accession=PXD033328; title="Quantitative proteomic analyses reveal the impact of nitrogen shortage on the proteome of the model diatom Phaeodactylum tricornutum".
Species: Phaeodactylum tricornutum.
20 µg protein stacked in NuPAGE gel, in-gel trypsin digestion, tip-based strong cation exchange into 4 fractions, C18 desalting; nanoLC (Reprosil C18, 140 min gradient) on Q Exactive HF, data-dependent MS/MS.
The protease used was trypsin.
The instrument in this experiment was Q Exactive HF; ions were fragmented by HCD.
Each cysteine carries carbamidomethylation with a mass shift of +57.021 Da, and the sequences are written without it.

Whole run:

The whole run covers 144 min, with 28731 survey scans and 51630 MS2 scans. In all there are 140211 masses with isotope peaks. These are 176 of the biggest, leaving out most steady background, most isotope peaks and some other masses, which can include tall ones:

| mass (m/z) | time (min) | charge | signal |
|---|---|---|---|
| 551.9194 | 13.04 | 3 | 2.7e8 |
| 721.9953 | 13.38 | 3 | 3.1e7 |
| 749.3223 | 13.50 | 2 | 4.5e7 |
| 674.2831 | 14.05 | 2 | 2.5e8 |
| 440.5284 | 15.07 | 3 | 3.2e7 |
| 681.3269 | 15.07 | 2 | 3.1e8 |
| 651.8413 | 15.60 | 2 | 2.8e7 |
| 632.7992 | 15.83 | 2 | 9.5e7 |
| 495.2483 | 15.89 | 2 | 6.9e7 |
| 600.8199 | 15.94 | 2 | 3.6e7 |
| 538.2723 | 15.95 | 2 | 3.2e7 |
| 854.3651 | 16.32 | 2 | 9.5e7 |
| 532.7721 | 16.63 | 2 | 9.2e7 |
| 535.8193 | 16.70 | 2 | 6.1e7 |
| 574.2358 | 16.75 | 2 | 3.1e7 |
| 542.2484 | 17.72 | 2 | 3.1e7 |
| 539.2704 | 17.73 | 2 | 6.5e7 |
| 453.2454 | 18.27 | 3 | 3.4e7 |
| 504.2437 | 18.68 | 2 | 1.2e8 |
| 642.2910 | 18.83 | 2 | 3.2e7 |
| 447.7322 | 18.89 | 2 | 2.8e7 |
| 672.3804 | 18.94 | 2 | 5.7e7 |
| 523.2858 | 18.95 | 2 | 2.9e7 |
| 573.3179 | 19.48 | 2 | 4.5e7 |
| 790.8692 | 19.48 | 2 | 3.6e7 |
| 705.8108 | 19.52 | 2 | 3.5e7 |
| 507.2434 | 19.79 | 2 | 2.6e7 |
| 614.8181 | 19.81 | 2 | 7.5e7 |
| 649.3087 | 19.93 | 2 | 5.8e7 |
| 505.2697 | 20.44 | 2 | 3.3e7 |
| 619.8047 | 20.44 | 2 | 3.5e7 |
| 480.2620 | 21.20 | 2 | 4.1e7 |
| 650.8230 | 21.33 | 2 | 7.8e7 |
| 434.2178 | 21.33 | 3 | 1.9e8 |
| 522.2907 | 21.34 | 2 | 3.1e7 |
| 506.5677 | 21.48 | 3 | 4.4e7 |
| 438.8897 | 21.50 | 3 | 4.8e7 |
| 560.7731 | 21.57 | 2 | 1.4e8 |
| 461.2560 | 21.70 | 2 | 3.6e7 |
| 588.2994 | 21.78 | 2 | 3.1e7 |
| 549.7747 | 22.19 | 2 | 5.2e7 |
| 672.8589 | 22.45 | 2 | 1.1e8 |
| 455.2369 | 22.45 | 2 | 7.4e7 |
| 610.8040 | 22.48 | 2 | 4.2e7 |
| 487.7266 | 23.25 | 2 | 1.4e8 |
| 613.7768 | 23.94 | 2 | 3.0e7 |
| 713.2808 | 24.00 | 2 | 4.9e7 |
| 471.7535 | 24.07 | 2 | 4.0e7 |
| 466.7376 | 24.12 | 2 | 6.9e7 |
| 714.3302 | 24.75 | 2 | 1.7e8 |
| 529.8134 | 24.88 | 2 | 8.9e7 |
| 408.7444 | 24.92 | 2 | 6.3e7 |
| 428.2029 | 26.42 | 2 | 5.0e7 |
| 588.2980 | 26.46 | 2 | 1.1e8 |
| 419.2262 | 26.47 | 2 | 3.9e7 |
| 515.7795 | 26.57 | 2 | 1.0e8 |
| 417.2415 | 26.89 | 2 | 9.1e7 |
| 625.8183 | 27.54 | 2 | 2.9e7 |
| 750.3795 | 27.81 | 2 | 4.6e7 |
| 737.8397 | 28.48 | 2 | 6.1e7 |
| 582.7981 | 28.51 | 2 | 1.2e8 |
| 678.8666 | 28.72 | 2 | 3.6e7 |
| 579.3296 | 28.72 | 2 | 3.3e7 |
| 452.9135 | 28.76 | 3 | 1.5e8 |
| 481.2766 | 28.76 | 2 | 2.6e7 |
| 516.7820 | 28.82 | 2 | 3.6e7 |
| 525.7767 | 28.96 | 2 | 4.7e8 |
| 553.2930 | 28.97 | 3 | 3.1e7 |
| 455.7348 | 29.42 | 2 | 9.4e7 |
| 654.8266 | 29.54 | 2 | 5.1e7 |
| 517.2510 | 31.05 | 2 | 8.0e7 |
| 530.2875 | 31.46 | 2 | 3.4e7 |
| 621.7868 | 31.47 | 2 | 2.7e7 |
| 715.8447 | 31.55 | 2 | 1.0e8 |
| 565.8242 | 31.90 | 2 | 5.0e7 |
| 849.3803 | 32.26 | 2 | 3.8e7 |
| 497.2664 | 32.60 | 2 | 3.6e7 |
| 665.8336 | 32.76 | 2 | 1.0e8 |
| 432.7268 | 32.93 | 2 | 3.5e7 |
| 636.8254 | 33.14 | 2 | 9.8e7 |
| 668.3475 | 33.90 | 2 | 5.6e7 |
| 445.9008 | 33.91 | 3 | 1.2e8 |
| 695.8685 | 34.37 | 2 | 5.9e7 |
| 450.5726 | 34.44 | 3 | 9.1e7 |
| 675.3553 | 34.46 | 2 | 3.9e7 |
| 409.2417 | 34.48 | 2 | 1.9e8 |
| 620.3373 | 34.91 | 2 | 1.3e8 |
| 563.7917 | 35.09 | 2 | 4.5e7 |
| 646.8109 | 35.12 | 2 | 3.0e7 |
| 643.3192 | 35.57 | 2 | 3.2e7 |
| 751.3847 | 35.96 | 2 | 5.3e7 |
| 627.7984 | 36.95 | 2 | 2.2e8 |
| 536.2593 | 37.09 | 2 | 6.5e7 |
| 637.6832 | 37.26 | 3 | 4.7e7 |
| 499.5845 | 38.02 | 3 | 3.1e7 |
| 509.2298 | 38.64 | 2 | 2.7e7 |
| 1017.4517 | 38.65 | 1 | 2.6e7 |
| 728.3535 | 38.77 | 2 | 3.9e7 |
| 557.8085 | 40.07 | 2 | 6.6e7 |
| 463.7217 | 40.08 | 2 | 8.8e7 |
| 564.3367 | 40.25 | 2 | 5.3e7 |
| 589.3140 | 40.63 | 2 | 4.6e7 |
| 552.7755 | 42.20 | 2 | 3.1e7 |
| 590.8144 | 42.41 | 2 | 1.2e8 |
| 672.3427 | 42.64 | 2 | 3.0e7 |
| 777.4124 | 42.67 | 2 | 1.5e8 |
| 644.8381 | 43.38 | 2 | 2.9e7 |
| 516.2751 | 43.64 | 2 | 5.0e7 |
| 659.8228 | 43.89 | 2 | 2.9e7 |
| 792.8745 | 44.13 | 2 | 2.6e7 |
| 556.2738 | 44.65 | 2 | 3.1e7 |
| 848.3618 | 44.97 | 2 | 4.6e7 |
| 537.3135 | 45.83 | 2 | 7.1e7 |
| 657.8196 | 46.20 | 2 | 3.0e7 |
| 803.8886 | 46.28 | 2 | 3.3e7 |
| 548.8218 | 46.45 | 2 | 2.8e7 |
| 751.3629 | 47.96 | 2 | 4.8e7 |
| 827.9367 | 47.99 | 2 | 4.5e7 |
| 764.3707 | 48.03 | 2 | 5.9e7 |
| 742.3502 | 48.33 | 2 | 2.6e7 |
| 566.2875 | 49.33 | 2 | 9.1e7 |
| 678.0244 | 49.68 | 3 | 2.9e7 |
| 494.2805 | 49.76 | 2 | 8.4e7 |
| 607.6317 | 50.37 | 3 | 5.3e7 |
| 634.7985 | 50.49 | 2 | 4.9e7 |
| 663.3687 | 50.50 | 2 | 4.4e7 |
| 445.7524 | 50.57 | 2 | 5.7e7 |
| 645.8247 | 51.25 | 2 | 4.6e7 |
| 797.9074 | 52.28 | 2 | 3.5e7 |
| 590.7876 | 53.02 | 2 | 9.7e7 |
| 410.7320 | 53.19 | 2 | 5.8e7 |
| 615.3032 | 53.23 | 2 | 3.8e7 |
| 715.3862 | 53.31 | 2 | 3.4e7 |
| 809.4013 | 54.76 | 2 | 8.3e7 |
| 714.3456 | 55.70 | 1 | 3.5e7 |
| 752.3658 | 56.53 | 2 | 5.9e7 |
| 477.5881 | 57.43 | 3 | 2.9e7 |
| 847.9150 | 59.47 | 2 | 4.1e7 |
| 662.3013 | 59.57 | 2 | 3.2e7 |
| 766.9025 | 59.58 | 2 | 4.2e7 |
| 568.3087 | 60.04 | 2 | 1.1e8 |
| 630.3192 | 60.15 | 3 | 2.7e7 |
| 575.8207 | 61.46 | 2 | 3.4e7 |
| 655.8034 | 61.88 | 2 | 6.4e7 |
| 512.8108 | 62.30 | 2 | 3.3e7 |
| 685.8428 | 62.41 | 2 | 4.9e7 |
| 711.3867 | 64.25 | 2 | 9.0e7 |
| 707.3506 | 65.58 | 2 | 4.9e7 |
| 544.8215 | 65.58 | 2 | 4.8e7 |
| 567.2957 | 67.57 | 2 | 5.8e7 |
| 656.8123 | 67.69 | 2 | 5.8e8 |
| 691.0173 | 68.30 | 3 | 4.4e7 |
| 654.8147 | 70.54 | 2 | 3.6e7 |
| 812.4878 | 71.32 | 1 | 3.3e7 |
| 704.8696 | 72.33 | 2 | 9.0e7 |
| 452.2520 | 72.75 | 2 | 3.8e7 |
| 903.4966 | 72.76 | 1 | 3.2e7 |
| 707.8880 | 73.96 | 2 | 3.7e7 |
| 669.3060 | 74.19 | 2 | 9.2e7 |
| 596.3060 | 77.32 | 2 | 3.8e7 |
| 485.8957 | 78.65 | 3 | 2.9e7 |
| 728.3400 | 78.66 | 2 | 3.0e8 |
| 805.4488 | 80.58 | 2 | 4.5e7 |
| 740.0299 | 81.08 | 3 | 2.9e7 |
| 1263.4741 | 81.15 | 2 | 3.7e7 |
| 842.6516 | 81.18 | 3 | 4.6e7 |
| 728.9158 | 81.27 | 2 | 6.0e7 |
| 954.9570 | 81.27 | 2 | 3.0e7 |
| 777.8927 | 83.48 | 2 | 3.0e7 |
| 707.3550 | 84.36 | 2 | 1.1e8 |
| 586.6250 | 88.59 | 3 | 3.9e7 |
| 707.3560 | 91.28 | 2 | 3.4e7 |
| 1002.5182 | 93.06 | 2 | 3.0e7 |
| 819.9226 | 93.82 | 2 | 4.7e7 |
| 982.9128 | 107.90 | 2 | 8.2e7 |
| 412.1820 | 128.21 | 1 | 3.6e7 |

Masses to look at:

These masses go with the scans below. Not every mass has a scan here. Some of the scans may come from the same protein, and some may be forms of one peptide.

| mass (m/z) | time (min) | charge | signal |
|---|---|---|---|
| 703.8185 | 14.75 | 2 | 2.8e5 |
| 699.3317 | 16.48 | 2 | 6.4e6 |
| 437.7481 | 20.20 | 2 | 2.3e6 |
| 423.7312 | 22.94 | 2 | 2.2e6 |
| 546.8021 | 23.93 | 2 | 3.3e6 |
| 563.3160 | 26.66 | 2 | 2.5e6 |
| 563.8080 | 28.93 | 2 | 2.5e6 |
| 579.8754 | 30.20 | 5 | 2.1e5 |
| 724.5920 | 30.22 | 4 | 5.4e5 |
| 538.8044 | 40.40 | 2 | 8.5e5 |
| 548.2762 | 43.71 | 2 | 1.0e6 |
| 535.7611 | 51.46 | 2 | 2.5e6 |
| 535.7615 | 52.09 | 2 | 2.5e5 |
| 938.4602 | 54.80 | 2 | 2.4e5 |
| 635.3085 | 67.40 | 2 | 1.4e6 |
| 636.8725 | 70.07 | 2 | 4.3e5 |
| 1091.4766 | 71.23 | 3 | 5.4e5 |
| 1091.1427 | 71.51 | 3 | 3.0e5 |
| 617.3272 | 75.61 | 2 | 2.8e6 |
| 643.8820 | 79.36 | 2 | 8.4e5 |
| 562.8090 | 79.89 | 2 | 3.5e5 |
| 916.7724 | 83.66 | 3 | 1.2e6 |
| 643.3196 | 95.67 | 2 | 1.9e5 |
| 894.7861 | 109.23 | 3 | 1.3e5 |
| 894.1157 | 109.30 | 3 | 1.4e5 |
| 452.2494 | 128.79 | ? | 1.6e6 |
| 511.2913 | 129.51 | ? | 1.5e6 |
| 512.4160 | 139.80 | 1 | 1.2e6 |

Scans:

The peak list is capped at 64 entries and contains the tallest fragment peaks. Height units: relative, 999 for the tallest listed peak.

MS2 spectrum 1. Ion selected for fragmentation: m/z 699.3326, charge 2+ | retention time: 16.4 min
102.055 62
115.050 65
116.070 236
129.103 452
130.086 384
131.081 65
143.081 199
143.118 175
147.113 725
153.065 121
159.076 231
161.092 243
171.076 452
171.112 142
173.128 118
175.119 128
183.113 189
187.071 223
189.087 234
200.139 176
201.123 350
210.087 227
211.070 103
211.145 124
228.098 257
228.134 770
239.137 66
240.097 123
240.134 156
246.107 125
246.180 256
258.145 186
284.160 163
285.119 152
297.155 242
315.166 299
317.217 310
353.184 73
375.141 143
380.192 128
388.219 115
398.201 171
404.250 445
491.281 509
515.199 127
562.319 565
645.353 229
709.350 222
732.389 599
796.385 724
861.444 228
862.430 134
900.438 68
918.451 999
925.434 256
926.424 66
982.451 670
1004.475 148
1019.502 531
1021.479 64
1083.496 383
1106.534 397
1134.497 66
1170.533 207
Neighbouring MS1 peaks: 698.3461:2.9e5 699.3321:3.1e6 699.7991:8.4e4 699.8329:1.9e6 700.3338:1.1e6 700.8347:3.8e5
Interpreted peaks:
y1: 147.113
y2: 246.180
y3: 317.217
y4: 404.250
y5: 491.281
y6: 562.319
y7: 709.350
y8: 796.385
y9: 925.434
y10: 982.451
y11: 1083.496
y12: 1170.533
b2: 115.050
b3: 228.134
b4: 315.166
y1-H2O: 129.103
y1-NH3: 130.086
y7-CH4SO: 645.353
y8-CH4SO: 732.389
y10-CH4SO: 918.451
y11-CH4SO: 1019.502
y12-CH4SO: 1106.534
b4-H2O: 297.155
b5-H2O: 398.201
a3: 200.139
TG-CO internal: 131.081
GL-CO internal: 143.118
TG internal: 159.076
ST-CO internal: 161.092
ST-H2O internal: 171.076
GL internal: 171.112
LS-CO internal: 173.128
LS-H2O internal: 183.113
GE internal: 187.071
ST internal: 189.087
LS internal: 201.123
STG-H2O internal: 228.098
GLS-H2O internal: 240.134
STG internal: 246.107
GLS internal: 258.145
E immonium: 102.055
Suggested sequence: GGLSTGESM[Oxidation]ASSAVK, confident, 99%

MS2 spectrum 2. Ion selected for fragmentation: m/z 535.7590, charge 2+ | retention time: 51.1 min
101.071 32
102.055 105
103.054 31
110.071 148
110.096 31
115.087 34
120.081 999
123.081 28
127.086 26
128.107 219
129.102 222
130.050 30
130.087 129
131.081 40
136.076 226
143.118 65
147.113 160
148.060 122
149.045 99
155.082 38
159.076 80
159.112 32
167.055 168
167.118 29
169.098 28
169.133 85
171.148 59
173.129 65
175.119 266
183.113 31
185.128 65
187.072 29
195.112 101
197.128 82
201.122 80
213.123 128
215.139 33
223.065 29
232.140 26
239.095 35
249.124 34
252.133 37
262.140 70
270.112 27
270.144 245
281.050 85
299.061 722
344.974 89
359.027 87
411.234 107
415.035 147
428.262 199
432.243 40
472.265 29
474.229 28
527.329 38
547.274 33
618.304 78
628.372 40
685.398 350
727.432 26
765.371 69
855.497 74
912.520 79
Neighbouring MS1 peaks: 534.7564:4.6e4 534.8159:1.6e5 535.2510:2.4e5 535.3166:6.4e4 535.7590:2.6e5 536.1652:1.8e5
Interpreted peaks:
y1: 147.113
y2: 262.140
y4: 432.243
y5: 547.274
y6: 618.304
y7: 765.371
b2: 159.076
y1-H2O: 129.102
y1-NH3: 130.087
a2: 131.081
F immonium: 120.081
Suggested sequence: TGFFADGIDK, confident, 99%

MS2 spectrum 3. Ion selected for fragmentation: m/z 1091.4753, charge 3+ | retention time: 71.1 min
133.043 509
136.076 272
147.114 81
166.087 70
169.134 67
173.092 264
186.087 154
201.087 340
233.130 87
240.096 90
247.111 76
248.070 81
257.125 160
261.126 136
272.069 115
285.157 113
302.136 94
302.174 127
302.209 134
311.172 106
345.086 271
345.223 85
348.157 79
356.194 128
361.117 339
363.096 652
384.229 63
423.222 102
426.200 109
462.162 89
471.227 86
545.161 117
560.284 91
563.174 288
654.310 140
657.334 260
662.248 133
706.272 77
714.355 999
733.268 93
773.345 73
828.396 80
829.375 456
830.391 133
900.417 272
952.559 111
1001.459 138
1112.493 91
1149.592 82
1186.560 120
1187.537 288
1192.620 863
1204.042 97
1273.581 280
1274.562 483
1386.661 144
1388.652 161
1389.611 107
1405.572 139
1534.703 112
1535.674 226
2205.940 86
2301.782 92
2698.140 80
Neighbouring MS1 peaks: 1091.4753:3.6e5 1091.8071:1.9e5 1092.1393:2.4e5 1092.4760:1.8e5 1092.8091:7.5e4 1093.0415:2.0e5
Interpreted peaks:
y1: 147.114
y3: 423.222
y4: 560.284
y5: 657.334
y6: 714.355
y7: 829.375
y8: 900.417
y9: 1001.459
y11: 1187.537
y12: 1274.562
y14: 1534.703
b2: 201.087
b3: 361.117
b5: 563.174
b6: 662.248
b7: 733.268
y10-H2O: 1112.493
b5-H2O: 545.161
a2: 173.092
AN internal: 186.087
M[Oxidation]L-CO internal: 233.130
VM[Oxidation] internal: 247.111
CS internal: 248.070
ANA internal: 257.125
M[Oxidation]L internal: 261.126
VAN internal: 285.157
SDV internal: 302.136
CSD-H2O internal: 345.086
M[Oxidation]LS internal: 348.157
VANA internal: 356.194
CSD internal: 363.096
CSDV internal: 462.162
C(cam) immonium: 133.043
Y immonium: 136.076
Suggested sequence: AECSDVANAVYDGTDAVM[Oxidation]LSGETAN[Deamidated]GPHFEK, confident, 98%

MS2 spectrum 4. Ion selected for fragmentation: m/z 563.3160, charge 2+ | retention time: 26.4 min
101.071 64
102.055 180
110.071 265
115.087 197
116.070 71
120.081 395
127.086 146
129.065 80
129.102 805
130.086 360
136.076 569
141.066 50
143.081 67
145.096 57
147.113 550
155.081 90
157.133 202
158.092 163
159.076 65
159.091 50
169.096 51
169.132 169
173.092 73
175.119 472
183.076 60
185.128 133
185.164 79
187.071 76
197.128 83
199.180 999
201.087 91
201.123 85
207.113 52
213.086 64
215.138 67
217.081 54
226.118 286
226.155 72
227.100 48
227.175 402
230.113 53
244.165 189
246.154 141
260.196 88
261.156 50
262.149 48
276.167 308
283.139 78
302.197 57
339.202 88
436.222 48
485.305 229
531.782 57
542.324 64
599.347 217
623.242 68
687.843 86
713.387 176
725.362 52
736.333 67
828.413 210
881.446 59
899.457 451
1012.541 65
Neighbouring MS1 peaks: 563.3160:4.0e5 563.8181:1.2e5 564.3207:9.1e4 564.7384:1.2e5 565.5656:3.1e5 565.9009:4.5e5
Interpreted peaks:
y1: 147.113
y2: 260.196
y4: 485.305
y5: 542.324
y6: 599.347
y7: 713.387
y8: 828.413
y9: 899.457
y10: 1012.541
b2: 227.175
y1-H2O: 129.102
y1-NH3: 130.086
y9-H2O: 881.446
a2: 199.180
GPQ internal: 283.139
PQI internal: 339.202
Q immonium: 101.071
Suggested sequence: LLADNGGPQIK, confident, 99%

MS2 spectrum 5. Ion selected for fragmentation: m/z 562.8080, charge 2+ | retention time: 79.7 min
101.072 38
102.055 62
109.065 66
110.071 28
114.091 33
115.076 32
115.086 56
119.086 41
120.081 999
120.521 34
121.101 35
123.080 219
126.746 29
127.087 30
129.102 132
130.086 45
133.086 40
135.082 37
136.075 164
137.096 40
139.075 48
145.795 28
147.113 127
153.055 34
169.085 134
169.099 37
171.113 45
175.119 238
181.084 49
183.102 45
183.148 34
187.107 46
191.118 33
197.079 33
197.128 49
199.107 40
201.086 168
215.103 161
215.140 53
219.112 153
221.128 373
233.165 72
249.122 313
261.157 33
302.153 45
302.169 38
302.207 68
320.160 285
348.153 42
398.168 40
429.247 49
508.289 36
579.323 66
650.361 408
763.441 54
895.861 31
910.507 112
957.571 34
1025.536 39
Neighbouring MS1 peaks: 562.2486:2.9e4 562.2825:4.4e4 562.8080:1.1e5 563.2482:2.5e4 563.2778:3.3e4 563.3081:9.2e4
Interpreted peaks:
y1: 175.119
y4: 508.289
y5: 579.323
y6: 650.361
y7: 763.441
y8: 910.507
y9: 1025.536
b2: 215.103
a2: 187.107
F immonium: 120.081
Suggested sequence: VDFIAASFVR, confident, 99%

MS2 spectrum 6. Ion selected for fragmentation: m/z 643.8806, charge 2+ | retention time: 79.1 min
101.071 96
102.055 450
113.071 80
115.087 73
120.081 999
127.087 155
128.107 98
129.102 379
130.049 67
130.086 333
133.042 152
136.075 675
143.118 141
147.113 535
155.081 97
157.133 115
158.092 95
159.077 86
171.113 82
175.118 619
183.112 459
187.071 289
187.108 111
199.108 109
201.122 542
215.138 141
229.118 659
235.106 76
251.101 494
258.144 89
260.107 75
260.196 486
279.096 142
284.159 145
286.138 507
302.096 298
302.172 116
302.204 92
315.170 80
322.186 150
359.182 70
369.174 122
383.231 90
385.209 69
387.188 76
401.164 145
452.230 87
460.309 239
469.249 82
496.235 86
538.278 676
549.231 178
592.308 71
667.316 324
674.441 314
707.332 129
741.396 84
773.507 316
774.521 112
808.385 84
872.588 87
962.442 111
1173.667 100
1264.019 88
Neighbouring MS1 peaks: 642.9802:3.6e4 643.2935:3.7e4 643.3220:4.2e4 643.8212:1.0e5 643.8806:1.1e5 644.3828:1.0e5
Interpreted peaks:
y1: 147.113
y2: 260.196
y4: 460.309
y6: 674.441
y7: 773.507
y8: 872.588
y11: 1173.667
b2: 229.118
b3: 286.138
y1-H2O: 129.102
y1-NH3: 130.086
b5-H2O: 496.235
a2: 201.122
a3: 258.144
TLS-H2O internal: 284.159
DGE internal: 302.096
TLS internal: 302.172
GEVV internal: 385.209
DGEV internal: 401.164
E immonium: 102.055
Suggested sequence: LDGEVVTLSIIK, confident, 99%

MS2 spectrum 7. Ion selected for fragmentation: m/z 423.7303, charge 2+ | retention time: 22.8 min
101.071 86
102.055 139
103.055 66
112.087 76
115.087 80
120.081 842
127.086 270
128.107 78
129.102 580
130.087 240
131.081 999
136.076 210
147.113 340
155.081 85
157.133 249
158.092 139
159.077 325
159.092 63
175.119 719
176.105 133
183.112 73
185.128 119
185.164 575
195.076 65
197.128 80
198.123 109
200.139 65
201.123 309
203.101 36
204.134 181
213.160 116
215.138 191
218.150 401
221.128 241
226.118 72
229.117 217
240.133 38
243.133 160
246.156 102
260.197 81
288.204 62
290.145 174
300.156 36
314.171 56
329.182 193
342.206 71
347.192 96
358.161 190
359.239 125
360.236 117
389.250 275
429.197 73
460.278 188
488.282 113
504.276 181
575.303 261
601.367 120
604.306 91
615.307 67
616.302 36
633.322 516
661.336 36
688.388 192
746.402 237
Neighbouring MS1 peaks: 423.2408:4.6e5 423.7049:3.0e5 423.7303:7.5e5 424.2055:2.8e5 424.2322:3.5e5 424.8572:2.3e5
Interpreted peaks:
y1: 147.113
y2: 218.150
y3: 347.192
y4: 460.278
y5: 575.303
y6: 688.388
b2: 159.077
y1-H2O: 129.102
y1-NH3: 130.087
y2-H2O: 200.139
y2-NH3: 201.123
y3-H2O: 329.182
a2: 131.081
ALD internal: 300.156
IEA internal: 314.171
DIE internal: 358.161
DIEA internal: 429.197
E immonium: 102.055
Suggested sequence: SALDIEAK, confident, 99%

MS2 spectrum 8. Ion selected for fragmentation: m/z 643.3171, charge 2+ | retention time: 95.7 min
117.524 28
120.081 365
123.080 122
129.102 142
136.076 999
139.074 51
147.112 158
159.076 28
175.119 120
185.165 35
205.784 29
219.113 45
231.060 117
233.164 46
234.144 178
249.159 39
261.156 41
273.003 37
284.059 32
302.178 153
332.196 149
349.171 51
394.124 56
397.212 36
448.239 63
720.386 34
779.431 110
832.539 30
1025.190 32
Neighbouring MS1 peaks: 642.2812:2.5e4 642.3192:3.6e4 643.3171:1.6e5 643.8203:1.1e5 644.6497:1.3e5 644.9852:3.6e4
Interpreted peaks:
y1: 147.112
y2: 234.144
y3: 349.171
y4: 448.239
y7: 779.431
b2: 231.060
b3: 394.124
y1-H2O: 129.102
AF internal: 219.113
LAF internal: 332.196
F immonium: 120.081
Y immonium: 136.076
Suggested sequence: DDYLAFLVDSK, confident, 99%

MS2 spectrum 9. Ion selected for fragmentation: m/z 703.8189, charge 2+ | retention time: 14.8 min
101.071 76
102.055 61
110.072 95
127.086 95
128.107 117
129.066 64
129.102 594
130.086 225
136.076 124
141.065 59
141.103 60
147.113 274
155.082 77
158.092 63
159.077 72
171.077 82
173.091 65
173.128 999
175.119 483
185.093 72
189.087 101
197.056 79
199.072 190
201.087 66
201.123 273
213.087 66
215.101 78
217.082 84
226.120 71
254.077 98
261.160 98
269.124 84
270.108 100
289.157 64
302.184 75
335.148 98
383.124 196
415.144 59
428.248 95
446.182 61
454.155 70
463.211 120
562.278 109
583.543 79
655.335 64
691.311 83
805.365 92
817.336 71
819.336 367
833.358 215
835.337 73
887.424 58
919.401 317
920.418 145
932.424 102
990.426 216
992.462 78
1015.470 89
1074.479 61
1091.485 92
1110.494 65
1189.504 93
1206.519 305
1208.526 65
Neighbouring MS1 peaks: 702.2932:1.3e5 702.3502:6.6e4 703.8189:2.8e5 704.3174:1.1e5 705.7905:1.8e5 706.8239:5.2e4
Interpreted peaks:
y1: 175.119
y2: 335.148
y3: 463.211
y4: 562.278
y5: 691.311
y6: 805.365
y7: 919.401
y8: 990.426
y9: 1091.485
y10: 1206.519
b2: 201.123
y1-NH3: 158.092
y3-NH3: 446.182
y9-NH3: 1074.479
y10-NH3: 1189.504
a2: 173.128
Q immonium: 101.071
E immonium: 102.055
Suggested sequence: SIDTANNEVQCR, confident, 99%

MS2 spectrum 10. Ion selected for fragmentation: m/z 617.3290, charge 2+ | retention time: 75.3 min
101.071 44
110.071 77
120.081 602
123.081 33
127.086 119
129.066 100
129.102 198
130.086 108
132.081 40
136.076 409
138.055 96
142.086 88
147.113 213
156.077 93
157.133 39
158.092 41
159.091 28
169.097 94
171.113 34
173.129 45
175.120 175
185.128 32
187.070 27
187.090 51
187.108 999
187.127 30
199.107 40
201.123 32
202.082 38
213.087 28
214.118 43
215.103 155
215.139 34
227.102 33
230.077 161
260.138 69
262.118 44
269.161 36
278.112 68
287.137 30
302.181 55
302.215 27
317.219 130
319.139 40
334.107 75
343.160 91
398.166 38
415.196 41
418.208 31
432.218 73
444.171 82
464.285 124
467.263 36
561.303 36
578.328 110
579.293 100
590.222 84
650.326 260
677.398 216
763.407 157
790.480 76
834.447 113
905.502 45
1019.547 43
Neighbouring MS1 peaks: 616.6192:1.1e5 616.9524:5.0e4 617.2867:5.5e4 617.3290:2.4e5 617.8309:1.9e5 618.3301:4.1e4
Interpreted peaks:
y1: 147.113
y3: 317.219
y4: 464.285
y5: 578.328
y6: 677.398
y7: 790.480
y8: 905.502
y9: 1019.547
b2: 215.103
b4: 444.171
y1-H2O: 129.102
y1-NH3: 130.086
y5-NH3: 561.303
a2: 187.108
GI internal: 171.113
ND-CO internal: 202.082
VN internal: 214.118
ND internal: 230.077
NF internal: 262.118
NFG internal: 319.139
NDI internal: 343.160
VNFG internal: 418.208
F immonium: 120.081
Suggested sequence: DVNDIVNFGIK, confident, 99%

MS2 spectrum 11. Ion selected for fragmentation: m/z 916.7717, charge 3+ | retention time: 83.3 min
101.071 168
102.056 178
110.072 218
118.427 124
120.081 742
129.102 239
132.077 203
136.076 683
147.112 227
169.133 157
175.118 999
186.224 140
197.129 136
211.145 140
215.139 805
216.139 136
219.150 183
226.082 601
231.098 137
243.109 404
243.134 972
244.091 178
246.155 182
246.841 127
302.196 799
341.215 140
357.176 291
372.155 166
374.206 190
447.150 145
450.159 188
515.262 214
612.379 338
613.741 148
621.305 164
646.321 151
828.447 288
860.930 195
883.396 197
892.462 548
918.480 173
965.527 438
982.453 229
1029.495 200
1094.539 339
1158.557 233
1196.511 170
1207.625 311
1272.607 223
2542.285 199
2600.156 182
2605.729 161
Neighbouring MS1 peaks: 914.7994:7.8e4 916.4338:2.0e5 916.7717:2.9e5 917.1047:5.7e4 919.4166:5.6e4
Interpreted peaks:
y1: 175.118
y2: 246.155
y8: 892.462
y9: 1029.495
y9^2: 515.262
y10: 1158.557
b2: 243.134
b3: 357.176
y6-CH4SO: 612.379
a2: 215.139
NYGD internal: 450.159
Q immonium: 101.071
E immonium: 102.056
H immonium: 110.072
Y immonium: 136.076
Suggested sequence: IENQEGLENYGDILEHTDAIM[Oxidation]VAR as its M+2 isotope, possible, 50% or IENQEGLEN[Deamidated]YGDILEHTDAIM[Oxidation]VAR as its M+1 isotope, possible, 40%
Deamidation and a 13C precursor both add about 1 Da.

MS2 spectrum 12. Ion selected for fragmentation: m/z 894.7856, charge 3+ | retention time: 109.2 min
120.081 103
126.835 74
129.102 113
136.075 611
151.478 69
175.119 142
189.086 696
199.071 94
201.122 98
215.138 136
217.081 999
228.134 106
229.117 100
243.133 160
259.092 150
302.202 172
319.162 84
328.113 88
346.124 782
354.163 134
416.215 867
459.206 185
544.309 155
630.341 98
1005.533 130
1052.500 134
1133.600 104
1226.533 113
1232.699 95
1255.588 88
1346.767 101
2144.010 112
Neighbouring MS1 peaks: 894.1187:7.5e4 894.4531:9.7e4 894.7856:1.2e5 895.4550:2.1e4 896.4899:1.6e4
Interpreted peaks:
y3: 319.162
y4: 416.215
y5: 544.309
y9: 1005.533
y10: 1133.600
b2: 217.081
b3: 346.124
b4: 459.206
y1-H2O: 129.102
b2-H2O: 199.071
b3-H2O: 328.113
a2: 189.086
VE-CO internal: 201.122
EL-CO internal: 215.138
LN internal: 228.134
VE internal: 229.117
EL internal: 243.133
EE internal: 259.092
F immonium: 120.081
Y immonium: 136.075
Suggested sequence: SEELVEELNYELVQSNFLKPGDK as its M+2 isotope, probable, 90%

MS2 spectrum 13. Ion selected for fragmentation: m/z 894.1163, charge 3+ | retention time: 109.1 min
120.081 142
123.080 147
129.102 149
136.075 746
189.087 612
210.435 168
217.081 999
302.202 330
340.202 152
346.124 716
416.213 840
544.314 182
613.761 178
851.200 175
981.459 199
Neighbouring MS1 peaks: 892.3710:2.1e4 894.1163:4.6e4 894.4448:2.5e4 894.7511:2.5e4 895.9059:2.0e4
Interpreted peaks:
y4: 416.213
y5: 544.314
b2: 217.081
b3: 346.124
y1-H2O: 129.102
a2: 189.087
F immonium: 120.081
Y immonium: 136.075
Suggested sequence: SEELVEELNYELVQSNFLKPGDK, possible, 60%

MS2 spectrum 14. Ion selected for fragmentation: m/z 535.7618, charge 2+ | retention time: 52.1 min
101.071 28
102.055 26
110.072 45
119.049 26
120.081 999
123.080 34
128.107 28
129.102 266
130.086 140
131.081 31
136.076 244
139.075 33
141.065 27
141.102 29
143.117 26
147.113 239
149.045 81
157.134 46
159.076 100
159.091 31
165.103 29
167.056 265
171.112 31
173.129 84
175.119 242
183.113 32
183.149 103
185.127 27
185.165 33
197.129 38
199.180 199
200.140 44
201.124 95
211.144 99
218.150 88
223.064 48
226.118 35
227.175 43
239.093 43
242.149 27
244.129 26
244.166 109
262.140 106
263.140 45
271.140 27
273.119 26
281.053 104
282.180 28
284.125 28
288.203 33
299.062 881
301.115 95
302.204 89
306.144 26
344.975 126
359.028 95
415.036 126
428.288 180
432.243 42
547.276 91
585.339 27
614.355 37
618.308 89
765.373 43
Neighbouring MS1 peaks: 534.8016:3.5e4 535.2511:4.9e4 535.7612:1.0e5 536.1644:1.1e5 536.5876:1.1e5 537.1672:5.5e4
Same precursor as scan 2. Shared peaks include that scan's b2, y1, y2, y4, y5, y6 and y7.
Interpreted peaks:
y1: 147.113
y2: 262.140
y4: 432.243
y5: 547.276
y6: 618.308
y7: 765.373
b2: 159.076
b3: 306.144
y1-H2O: 129.102
y1-NH3: 130.086
y2-H2O: 244.129
b2-H2O: 141.065
a2: 131.081
F immonium: 120.081
Suggested sequence: TGFFADGIDK, confident, 99%

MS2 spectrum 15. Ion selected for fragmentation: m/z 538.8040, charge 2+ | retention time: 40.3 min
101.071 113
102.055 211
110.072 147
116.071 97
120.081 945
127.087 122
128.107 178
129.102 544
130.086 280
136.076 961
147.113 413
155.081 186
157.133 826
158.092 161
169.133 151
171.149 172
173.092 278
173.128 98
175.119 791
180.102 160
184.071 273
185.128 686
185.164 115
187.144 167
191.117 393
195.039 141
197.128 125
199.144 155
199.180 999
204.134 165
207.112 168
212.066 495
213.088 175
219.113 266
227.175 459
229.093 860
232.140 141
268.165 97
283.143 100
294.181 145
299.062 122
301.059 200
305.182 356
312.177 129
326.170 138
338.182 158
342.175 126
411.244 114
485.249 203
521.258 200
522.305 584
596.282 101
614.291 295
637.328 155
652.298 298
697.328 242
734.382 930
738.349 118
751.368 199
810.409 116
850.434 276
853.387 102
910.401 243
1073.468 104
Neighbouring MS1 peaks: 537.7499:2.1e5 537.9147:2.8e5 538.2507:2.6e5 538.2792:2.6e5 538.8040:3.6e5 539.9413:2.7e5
Interpreted peaks:
y1: 147.113
y2: 204.134
y3: 305.182
y5: 521.258
y6: 652.298
y7: 751.368
y8: 850.434
b2: 227.175
y1-H2O: 129.102
y1-NH3: 130.086
a2: 199.180
E immonium: 102.055
Suggested sequence: LIVVMSETGK, confident, 99%

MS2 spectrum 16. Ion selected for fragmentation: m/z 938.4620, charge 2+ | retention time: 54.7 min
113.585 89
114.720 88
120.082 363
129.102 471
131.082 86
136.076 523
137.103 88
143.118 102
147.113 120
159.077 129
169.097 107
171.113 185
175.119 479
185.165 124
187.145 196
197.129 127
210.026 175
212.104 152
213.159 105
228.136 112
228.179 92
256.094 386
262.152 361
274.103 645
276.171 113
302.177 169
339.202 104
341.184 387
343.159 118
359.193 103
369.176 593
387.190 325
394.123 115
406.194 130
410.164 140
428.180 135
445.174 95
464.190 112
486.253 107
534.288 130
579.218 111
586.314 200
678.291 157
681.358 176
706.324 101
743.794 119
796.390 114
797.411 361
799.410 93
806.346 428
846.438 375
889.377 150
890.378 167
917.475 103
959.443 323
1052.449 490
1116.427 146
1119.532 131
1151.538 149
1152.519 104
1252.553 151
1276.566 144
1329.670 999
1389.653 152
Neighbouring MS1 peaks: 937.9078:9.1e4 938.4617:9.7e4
Interpreted peaks:
y1: 147.113
y4: 406.194
y5: 534.288
y6: 681.358
y7: 796.390
y8: 959.443
y11: 1276.566
y12: 1389.653
b3: 274.103
b4: 387.190
b5: 486.253
y1-H2O: 129.102
b3-H2O: 256.094
b4-H2O: 369.176
a4: 359.193
DYD internal: 394.123
F immonium: 120.082
Y immonium: 136.076
Suggested sequence: GDTIVLTTDYDFKGDSK as its M+1 isotope, confident, 99%

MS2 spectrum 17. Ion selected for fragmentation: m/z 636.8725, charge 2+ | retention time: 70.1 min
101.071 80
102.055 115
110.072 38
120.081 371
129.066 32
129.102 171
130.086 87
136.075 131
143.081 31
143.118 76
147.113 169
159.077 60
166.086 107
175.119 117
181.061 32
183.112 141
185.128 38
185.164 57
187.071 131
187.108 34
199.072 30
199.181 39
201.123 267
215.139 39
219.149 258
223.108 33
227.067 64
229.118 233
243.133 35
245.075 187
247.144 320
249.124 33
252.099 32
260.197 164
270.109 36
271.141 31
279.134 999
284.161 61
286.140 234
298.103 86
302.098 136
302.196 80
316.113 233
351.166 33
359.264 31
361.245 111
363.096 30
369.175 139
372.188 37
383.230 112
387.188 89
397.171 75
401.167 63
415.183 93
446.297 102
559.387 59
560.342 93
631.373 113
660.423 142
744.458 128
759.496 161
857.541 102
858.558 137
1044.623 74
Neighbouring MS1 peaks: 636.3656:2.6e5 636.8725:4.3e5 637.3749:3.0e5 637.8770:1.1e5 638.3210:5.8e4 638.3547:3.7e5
Interpreted peaks:
y1: 147.113
y2: 260.197
y3: 359.264
y4: 446.297
y5: 559.387
y6: 660.423
y7: 759.496
y8: 858.558
y10: 1044.623
b2: 229.118
b3: 286.140
b4: 415.183
y1-H2O: 129.102
y1-NH3: 130.086
b4-H2O: 397.171
a2: 201.123
a4: 387.188
DGE internal: 302.098
DGEV internal: 401.167
E immonium: 102.055
Suggested sequence: LDGEVVTLSVIK, confident, 99%

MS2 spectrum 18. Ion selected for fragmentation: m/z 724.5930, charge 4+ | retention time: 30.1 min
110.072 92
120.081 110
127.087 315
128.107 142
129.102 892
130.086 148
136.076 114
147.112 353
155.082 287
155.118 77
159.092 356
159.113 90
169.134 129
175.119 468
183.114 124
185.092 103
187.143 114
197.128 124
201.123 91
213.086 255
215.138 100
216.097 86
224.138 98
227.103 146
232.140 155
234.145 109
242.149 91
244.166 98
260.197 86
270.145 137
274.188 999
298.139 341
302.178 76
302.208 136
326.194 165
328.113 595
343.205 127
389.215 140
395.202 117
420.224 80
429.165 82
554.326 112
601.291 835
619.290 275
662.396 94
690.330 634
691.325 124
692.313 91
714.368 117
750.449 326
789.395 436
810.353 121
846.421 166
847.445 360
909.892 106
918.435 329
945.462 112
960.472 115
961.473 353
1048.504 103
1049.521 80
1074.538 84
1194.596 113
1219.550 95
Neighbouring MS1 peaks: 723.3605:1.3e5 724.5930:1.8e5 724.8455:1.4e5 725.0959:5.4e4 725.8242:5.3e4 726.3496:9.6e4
Interpreted peaks:
y1: 175.119
y2: 274.188
y3: 389.215
y5: 601.291
y6: 714.368
y16^2: 909.892
b2^2: 129.102
b4^2: 242.149
b5: 554.326
b6^2: 326.194
b7: 750.449
PEA internal: 298.139
PDD internal: 328.113
Suggested sequence: KKPEAPVPDDTVDDNDSDDKIPDDVR, probable, 90%

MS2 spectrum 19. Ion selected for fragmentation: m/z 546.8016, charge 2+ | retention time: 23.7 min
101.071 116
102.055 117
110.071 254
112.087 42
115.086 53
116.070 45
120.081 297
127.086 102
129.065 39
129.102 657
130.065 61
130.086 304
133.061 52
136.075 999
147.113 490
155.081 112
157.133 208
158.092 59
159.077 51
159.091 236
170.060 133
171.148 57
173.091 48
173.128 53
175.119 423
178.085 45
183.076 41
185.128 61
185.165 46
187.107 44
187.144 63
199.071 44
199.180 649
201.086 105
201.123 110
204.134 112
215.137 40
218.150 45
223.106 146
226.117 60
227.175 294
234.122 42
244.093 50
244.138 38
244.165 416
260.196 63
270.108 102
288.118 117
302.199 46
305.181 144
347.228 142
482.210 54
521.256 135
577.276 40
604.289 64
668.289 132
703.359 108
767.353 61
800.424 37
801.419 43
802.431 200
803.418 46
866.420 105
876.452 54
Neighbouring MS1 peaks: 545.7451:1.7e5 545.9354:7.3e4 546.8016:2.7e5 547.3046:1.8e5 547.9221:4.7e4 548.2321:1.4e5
Compared with scan 15, this peptide measures about 16.00 Da heavier. Shared peaks include that scan's b2, y1, y2, y3 and y5. Shifted by that mass: that scan's y6 to 668.289, y7 to 767.353, y8 to 866.420.
Interpreted peaks:
y1: 147.113
y2: 204.134
y3: 305.181
y5: 521.256
y6: 668.289
y7: 767.353
y8: 866.420
b2: 227.175
y1-H2O: 129.102
y1-NH3: 130.086
y2-NH3: 187.107
y6-CH4SO: 604.289
y7-CH4SO: 703.359
y8-CH4SO: 802.431
a2: 199.180
ETG-H2O internal: 270.108
ETG internal: 288.118
E immonium: 102.055
Suggested sequence: LIVVM[Oxidation]SETGK, confident, 99%

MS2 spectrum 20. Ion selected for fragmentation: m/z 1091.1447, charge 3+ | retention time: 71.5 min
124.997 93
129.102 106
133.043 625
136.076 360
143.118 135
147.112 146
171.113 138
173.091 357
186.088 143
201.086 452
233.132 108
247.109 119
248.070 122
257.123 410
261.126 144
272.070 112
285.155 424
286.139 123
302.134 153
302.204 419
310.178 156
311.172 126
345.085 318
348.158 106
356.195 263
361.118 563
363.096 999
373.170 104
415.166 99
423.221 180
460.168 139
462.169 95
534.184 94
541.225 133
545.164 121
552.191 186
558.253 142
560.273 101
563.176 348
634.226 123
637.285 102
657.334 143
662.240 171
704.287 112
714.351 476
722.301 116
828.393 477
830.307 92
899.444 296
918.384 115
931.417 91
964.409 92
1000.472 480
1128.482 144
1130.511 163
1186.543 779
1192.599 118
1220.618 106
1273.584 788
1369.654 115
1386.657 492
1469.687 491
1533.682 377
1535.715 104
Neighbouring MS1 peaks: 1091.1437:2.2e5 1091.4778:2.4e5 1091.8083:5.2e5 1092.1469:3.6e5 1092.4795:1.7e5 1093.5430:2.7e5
Compared with scan 3, the neutral mass is about 0.99 Da lighter. The peaks in common include that scan's b3, b5, b6, y1, y3, y4, y5 and y6. Moved by the same mass: scan 3's y7 to 828.393, y8 to 899.444, y9 to 1000.472, y11 to 1186.543, y12 to 1273.584.
Interpreted peaks:
y1: 147.112
y3: 423.221
y4: 560.273
y5: 657.334
y6: 714.351
y7: 828.393
y8: 899.444
y9: 1000.472
y11: 1186.543
y12: 1273.584
y12^2: 637.285
y13: 1386.657
y14: 1533.682
b2: 201.086
b3: 361.118
b5: 563.176
b6: 662.240
y1-H2O: 129.102
y13-NH3: 1369.654
y14-CH4SO: 1469.687
b5-H2O: 545.164
b8-NH3: 830.307
a2: 173.091
VA-CO internal: 143.118
VA internal: 171.113
AN internal: 186.088
M[Oxidation]L-CO internal: 233.132
VM[Oxidation] internal: 247.109
CS internal: 248.070
ANA internal: 257.123
M[Oxidation]L internal: 261.126
VAN internal: 285.155
DVA internal: 286.139
SDV internal: 302.134
CSD-H2O internal: 345.085
M[Oxidation]LS internal: 348.158
CSD internal: 363.096
SDVA internal: 373.170
C(cam) immonium: 133.043
Y immonium: 136.076
Suggested sequence: AECSDVANAVYDGTDAVM[Oxidation]LSGETANGPHFEK, confident, 99%

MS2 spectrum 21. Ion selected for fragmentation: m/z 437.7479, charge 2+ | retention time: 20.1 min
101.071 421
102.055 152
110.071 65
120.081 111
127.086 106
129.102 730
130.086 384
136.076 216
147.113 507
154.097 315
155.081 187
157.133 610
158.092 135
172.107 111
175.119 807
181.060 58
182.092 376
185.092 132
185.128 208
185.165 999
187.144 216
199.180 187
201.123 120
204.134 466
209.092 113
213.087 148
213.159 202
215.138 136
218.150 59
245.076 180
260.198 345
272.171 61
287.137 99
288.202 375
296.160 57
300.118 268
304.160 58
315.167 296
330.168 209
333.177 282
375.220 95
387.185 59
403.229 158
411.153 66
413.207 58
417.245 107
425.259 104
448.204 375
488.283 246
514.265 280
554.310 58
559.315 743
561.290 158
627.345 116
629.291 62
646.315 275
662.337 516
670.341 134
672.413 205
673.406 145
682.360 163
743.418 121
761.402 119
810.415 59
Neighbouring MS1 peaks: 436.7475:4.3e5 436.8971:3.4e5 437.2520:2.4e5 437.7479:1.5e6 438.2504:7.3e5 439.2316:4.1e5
Interpreted peaks:
y1: 147.113
y2: 204.134
y3: 333.177
y4: 448.204
y5: 561.290
y6: 662.337
y7: 761.402
b2: 213.159
y1-H2O: 129.102
y1-NH3: 130.086
y3-H2O: 315.167
a2: 185.165
TLD internal: 330.168
E immonium: 102.055
Suggested sequence: IVTLDEGK, confident, 99%

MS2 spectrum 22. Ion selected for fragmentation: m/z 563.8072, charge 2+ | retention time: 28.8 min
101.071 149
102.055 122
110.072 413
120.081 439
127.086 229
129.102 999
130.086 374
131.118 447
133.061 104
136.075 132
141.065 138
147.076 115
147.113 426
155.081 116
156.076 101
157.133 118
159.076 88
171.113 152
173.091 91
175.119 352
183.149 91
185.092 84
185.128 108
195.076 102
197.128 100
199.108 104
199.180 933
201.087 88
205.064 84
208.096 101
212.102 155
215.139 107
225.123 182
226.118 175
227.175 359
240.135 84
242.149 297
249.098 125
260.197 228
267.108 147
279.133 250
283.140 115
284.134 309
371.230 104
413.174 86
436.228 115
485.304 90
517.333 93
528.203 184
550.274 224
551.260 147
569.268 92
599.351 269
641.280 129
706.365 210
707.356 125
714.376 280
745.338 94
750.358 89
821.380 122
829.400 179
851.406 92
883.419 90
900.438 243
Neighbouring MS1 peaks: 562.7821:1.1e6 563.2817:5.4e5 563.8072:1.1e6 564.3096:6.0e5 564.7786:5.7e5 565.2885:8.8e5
Relative to scan 4, this peptide measures about 0.98 Da heavier. The peaks in common include that scan's b2, y1, y2, y4 and y6. Moved by the same mass: scan 4's y7 to 714.376, y8 to 829.400, y9 to 900.438.
Interpreted peaks:
y1: 147.113
y2: 260.197
y4: 485.304
y6: 599.351
y7: 714.376
y8: 829.400
y9: 900.438
b2: 227.175
y1-H2O: 129.102
y1-NH3: 130.086
y3-NH3: 371.230
y9-NH3: 883.419
a2: 199.180
GGP internal: 212.102
GPQ internal: 283.140
Q immonium: 101.071
Suggested sequence: LLADN[Deamidated]GGPQIK, confident, 99%

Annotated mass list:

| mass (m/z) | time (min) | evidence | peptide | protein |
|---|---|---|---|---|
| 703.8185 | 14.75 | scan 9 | SIDTANNEVQCR | PK4a |
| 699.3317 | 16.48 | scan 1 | GGLSTGESM[Oxidation]ASSAVK | PK4a |
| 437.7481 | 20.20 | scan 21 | IVTLDEGK | PK4a |
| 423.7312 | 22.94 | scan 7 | SALDIEAK | PK4a |
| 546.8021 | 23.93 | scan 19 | LIVVM[Oxidation]SETGK | PK4a |
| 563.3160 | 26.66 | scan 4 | LLADNGGPQIK | PK4a |
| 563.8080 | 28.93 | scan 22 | LLADN[Deamidated]GGPQIK | PK4a |
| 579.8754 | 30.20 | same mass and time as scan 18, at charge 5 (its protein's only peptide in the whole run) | KKPEAPVPDDTVDDNDSDDKIPDDVR | Uncharacterized protein (A0A8J9WZH0) (rests on one peptide) |
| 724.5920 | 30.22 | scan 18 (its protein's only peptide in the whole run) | KKPEAPVPDDTVDDNDSDDKIPDDVR | Uncharacterized protein (A0A8J9WZH0) (rests on one peptide) |
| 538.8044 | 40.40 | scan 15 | LIVVMSETGK | PK4a |
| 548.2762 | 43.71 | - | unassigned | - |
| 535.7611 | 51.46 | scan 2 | TGFFADGIDK | PK4a |
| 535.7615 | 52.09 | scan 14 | TGFFADGIDK | PK4a |
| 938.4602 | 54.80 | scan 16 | GDTIVLTTDYDFKGDSK as its M+1 isotope | PK4a |
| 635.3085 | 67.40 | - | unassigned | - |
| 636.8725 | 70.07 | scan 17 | LDGEVVTLSVIK | PK4a |
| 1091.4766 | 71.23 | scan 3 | AECSDVANAVYDGTDAVM[Oxidation]LSGETAN[Deamidated]GPHFEK | PK4a |
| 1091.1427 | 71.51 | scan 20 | AECSDVANAVYDGTDAVM[Oxidation]LSGETANGPHFEK | PK4a |
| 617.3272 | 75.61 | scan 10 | DVNDIVNFGIK | PK4a |
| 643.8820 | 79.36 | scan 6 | LDGEVVTLSIIK | a variant or close relative of PK4a |
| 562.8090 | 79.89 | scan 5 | VDFIAASFVR | PK4a |
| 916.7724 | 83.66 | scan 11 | IENQEGLENYGDILEHTDAIM[Oxidation]VAR as its M+2 isotope (uncertain) | PK4a |
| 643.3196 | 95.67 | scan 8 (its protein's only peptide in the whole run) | DDYLAFLVDSK | Heme oxygenase (B7FTE3) (rests on one peptide) |
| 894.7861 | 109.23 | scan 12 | SEELVEELNYELVQSNFLKPGDK as its M+2 isotope | PK4a |
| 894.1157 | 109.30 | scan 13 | SEELVEELNYELVQSNFLKPGDK (uncertain) | PK4a, if the peptide is right |
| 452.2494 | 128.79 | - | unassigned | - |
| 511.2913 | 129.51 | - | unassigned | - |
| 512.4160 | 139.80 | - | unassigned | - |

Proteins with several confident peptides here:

- Scans 1, 2, 3, 4, 5, 6, 7, 9, 10, 11, 12, 14, 15, 16, 17, 19, 20, 21 and 22: 15 peptides of Pyruvate kinase (PK4a, B7FZG0) or of its close relatives. Scan 13 may belong here too.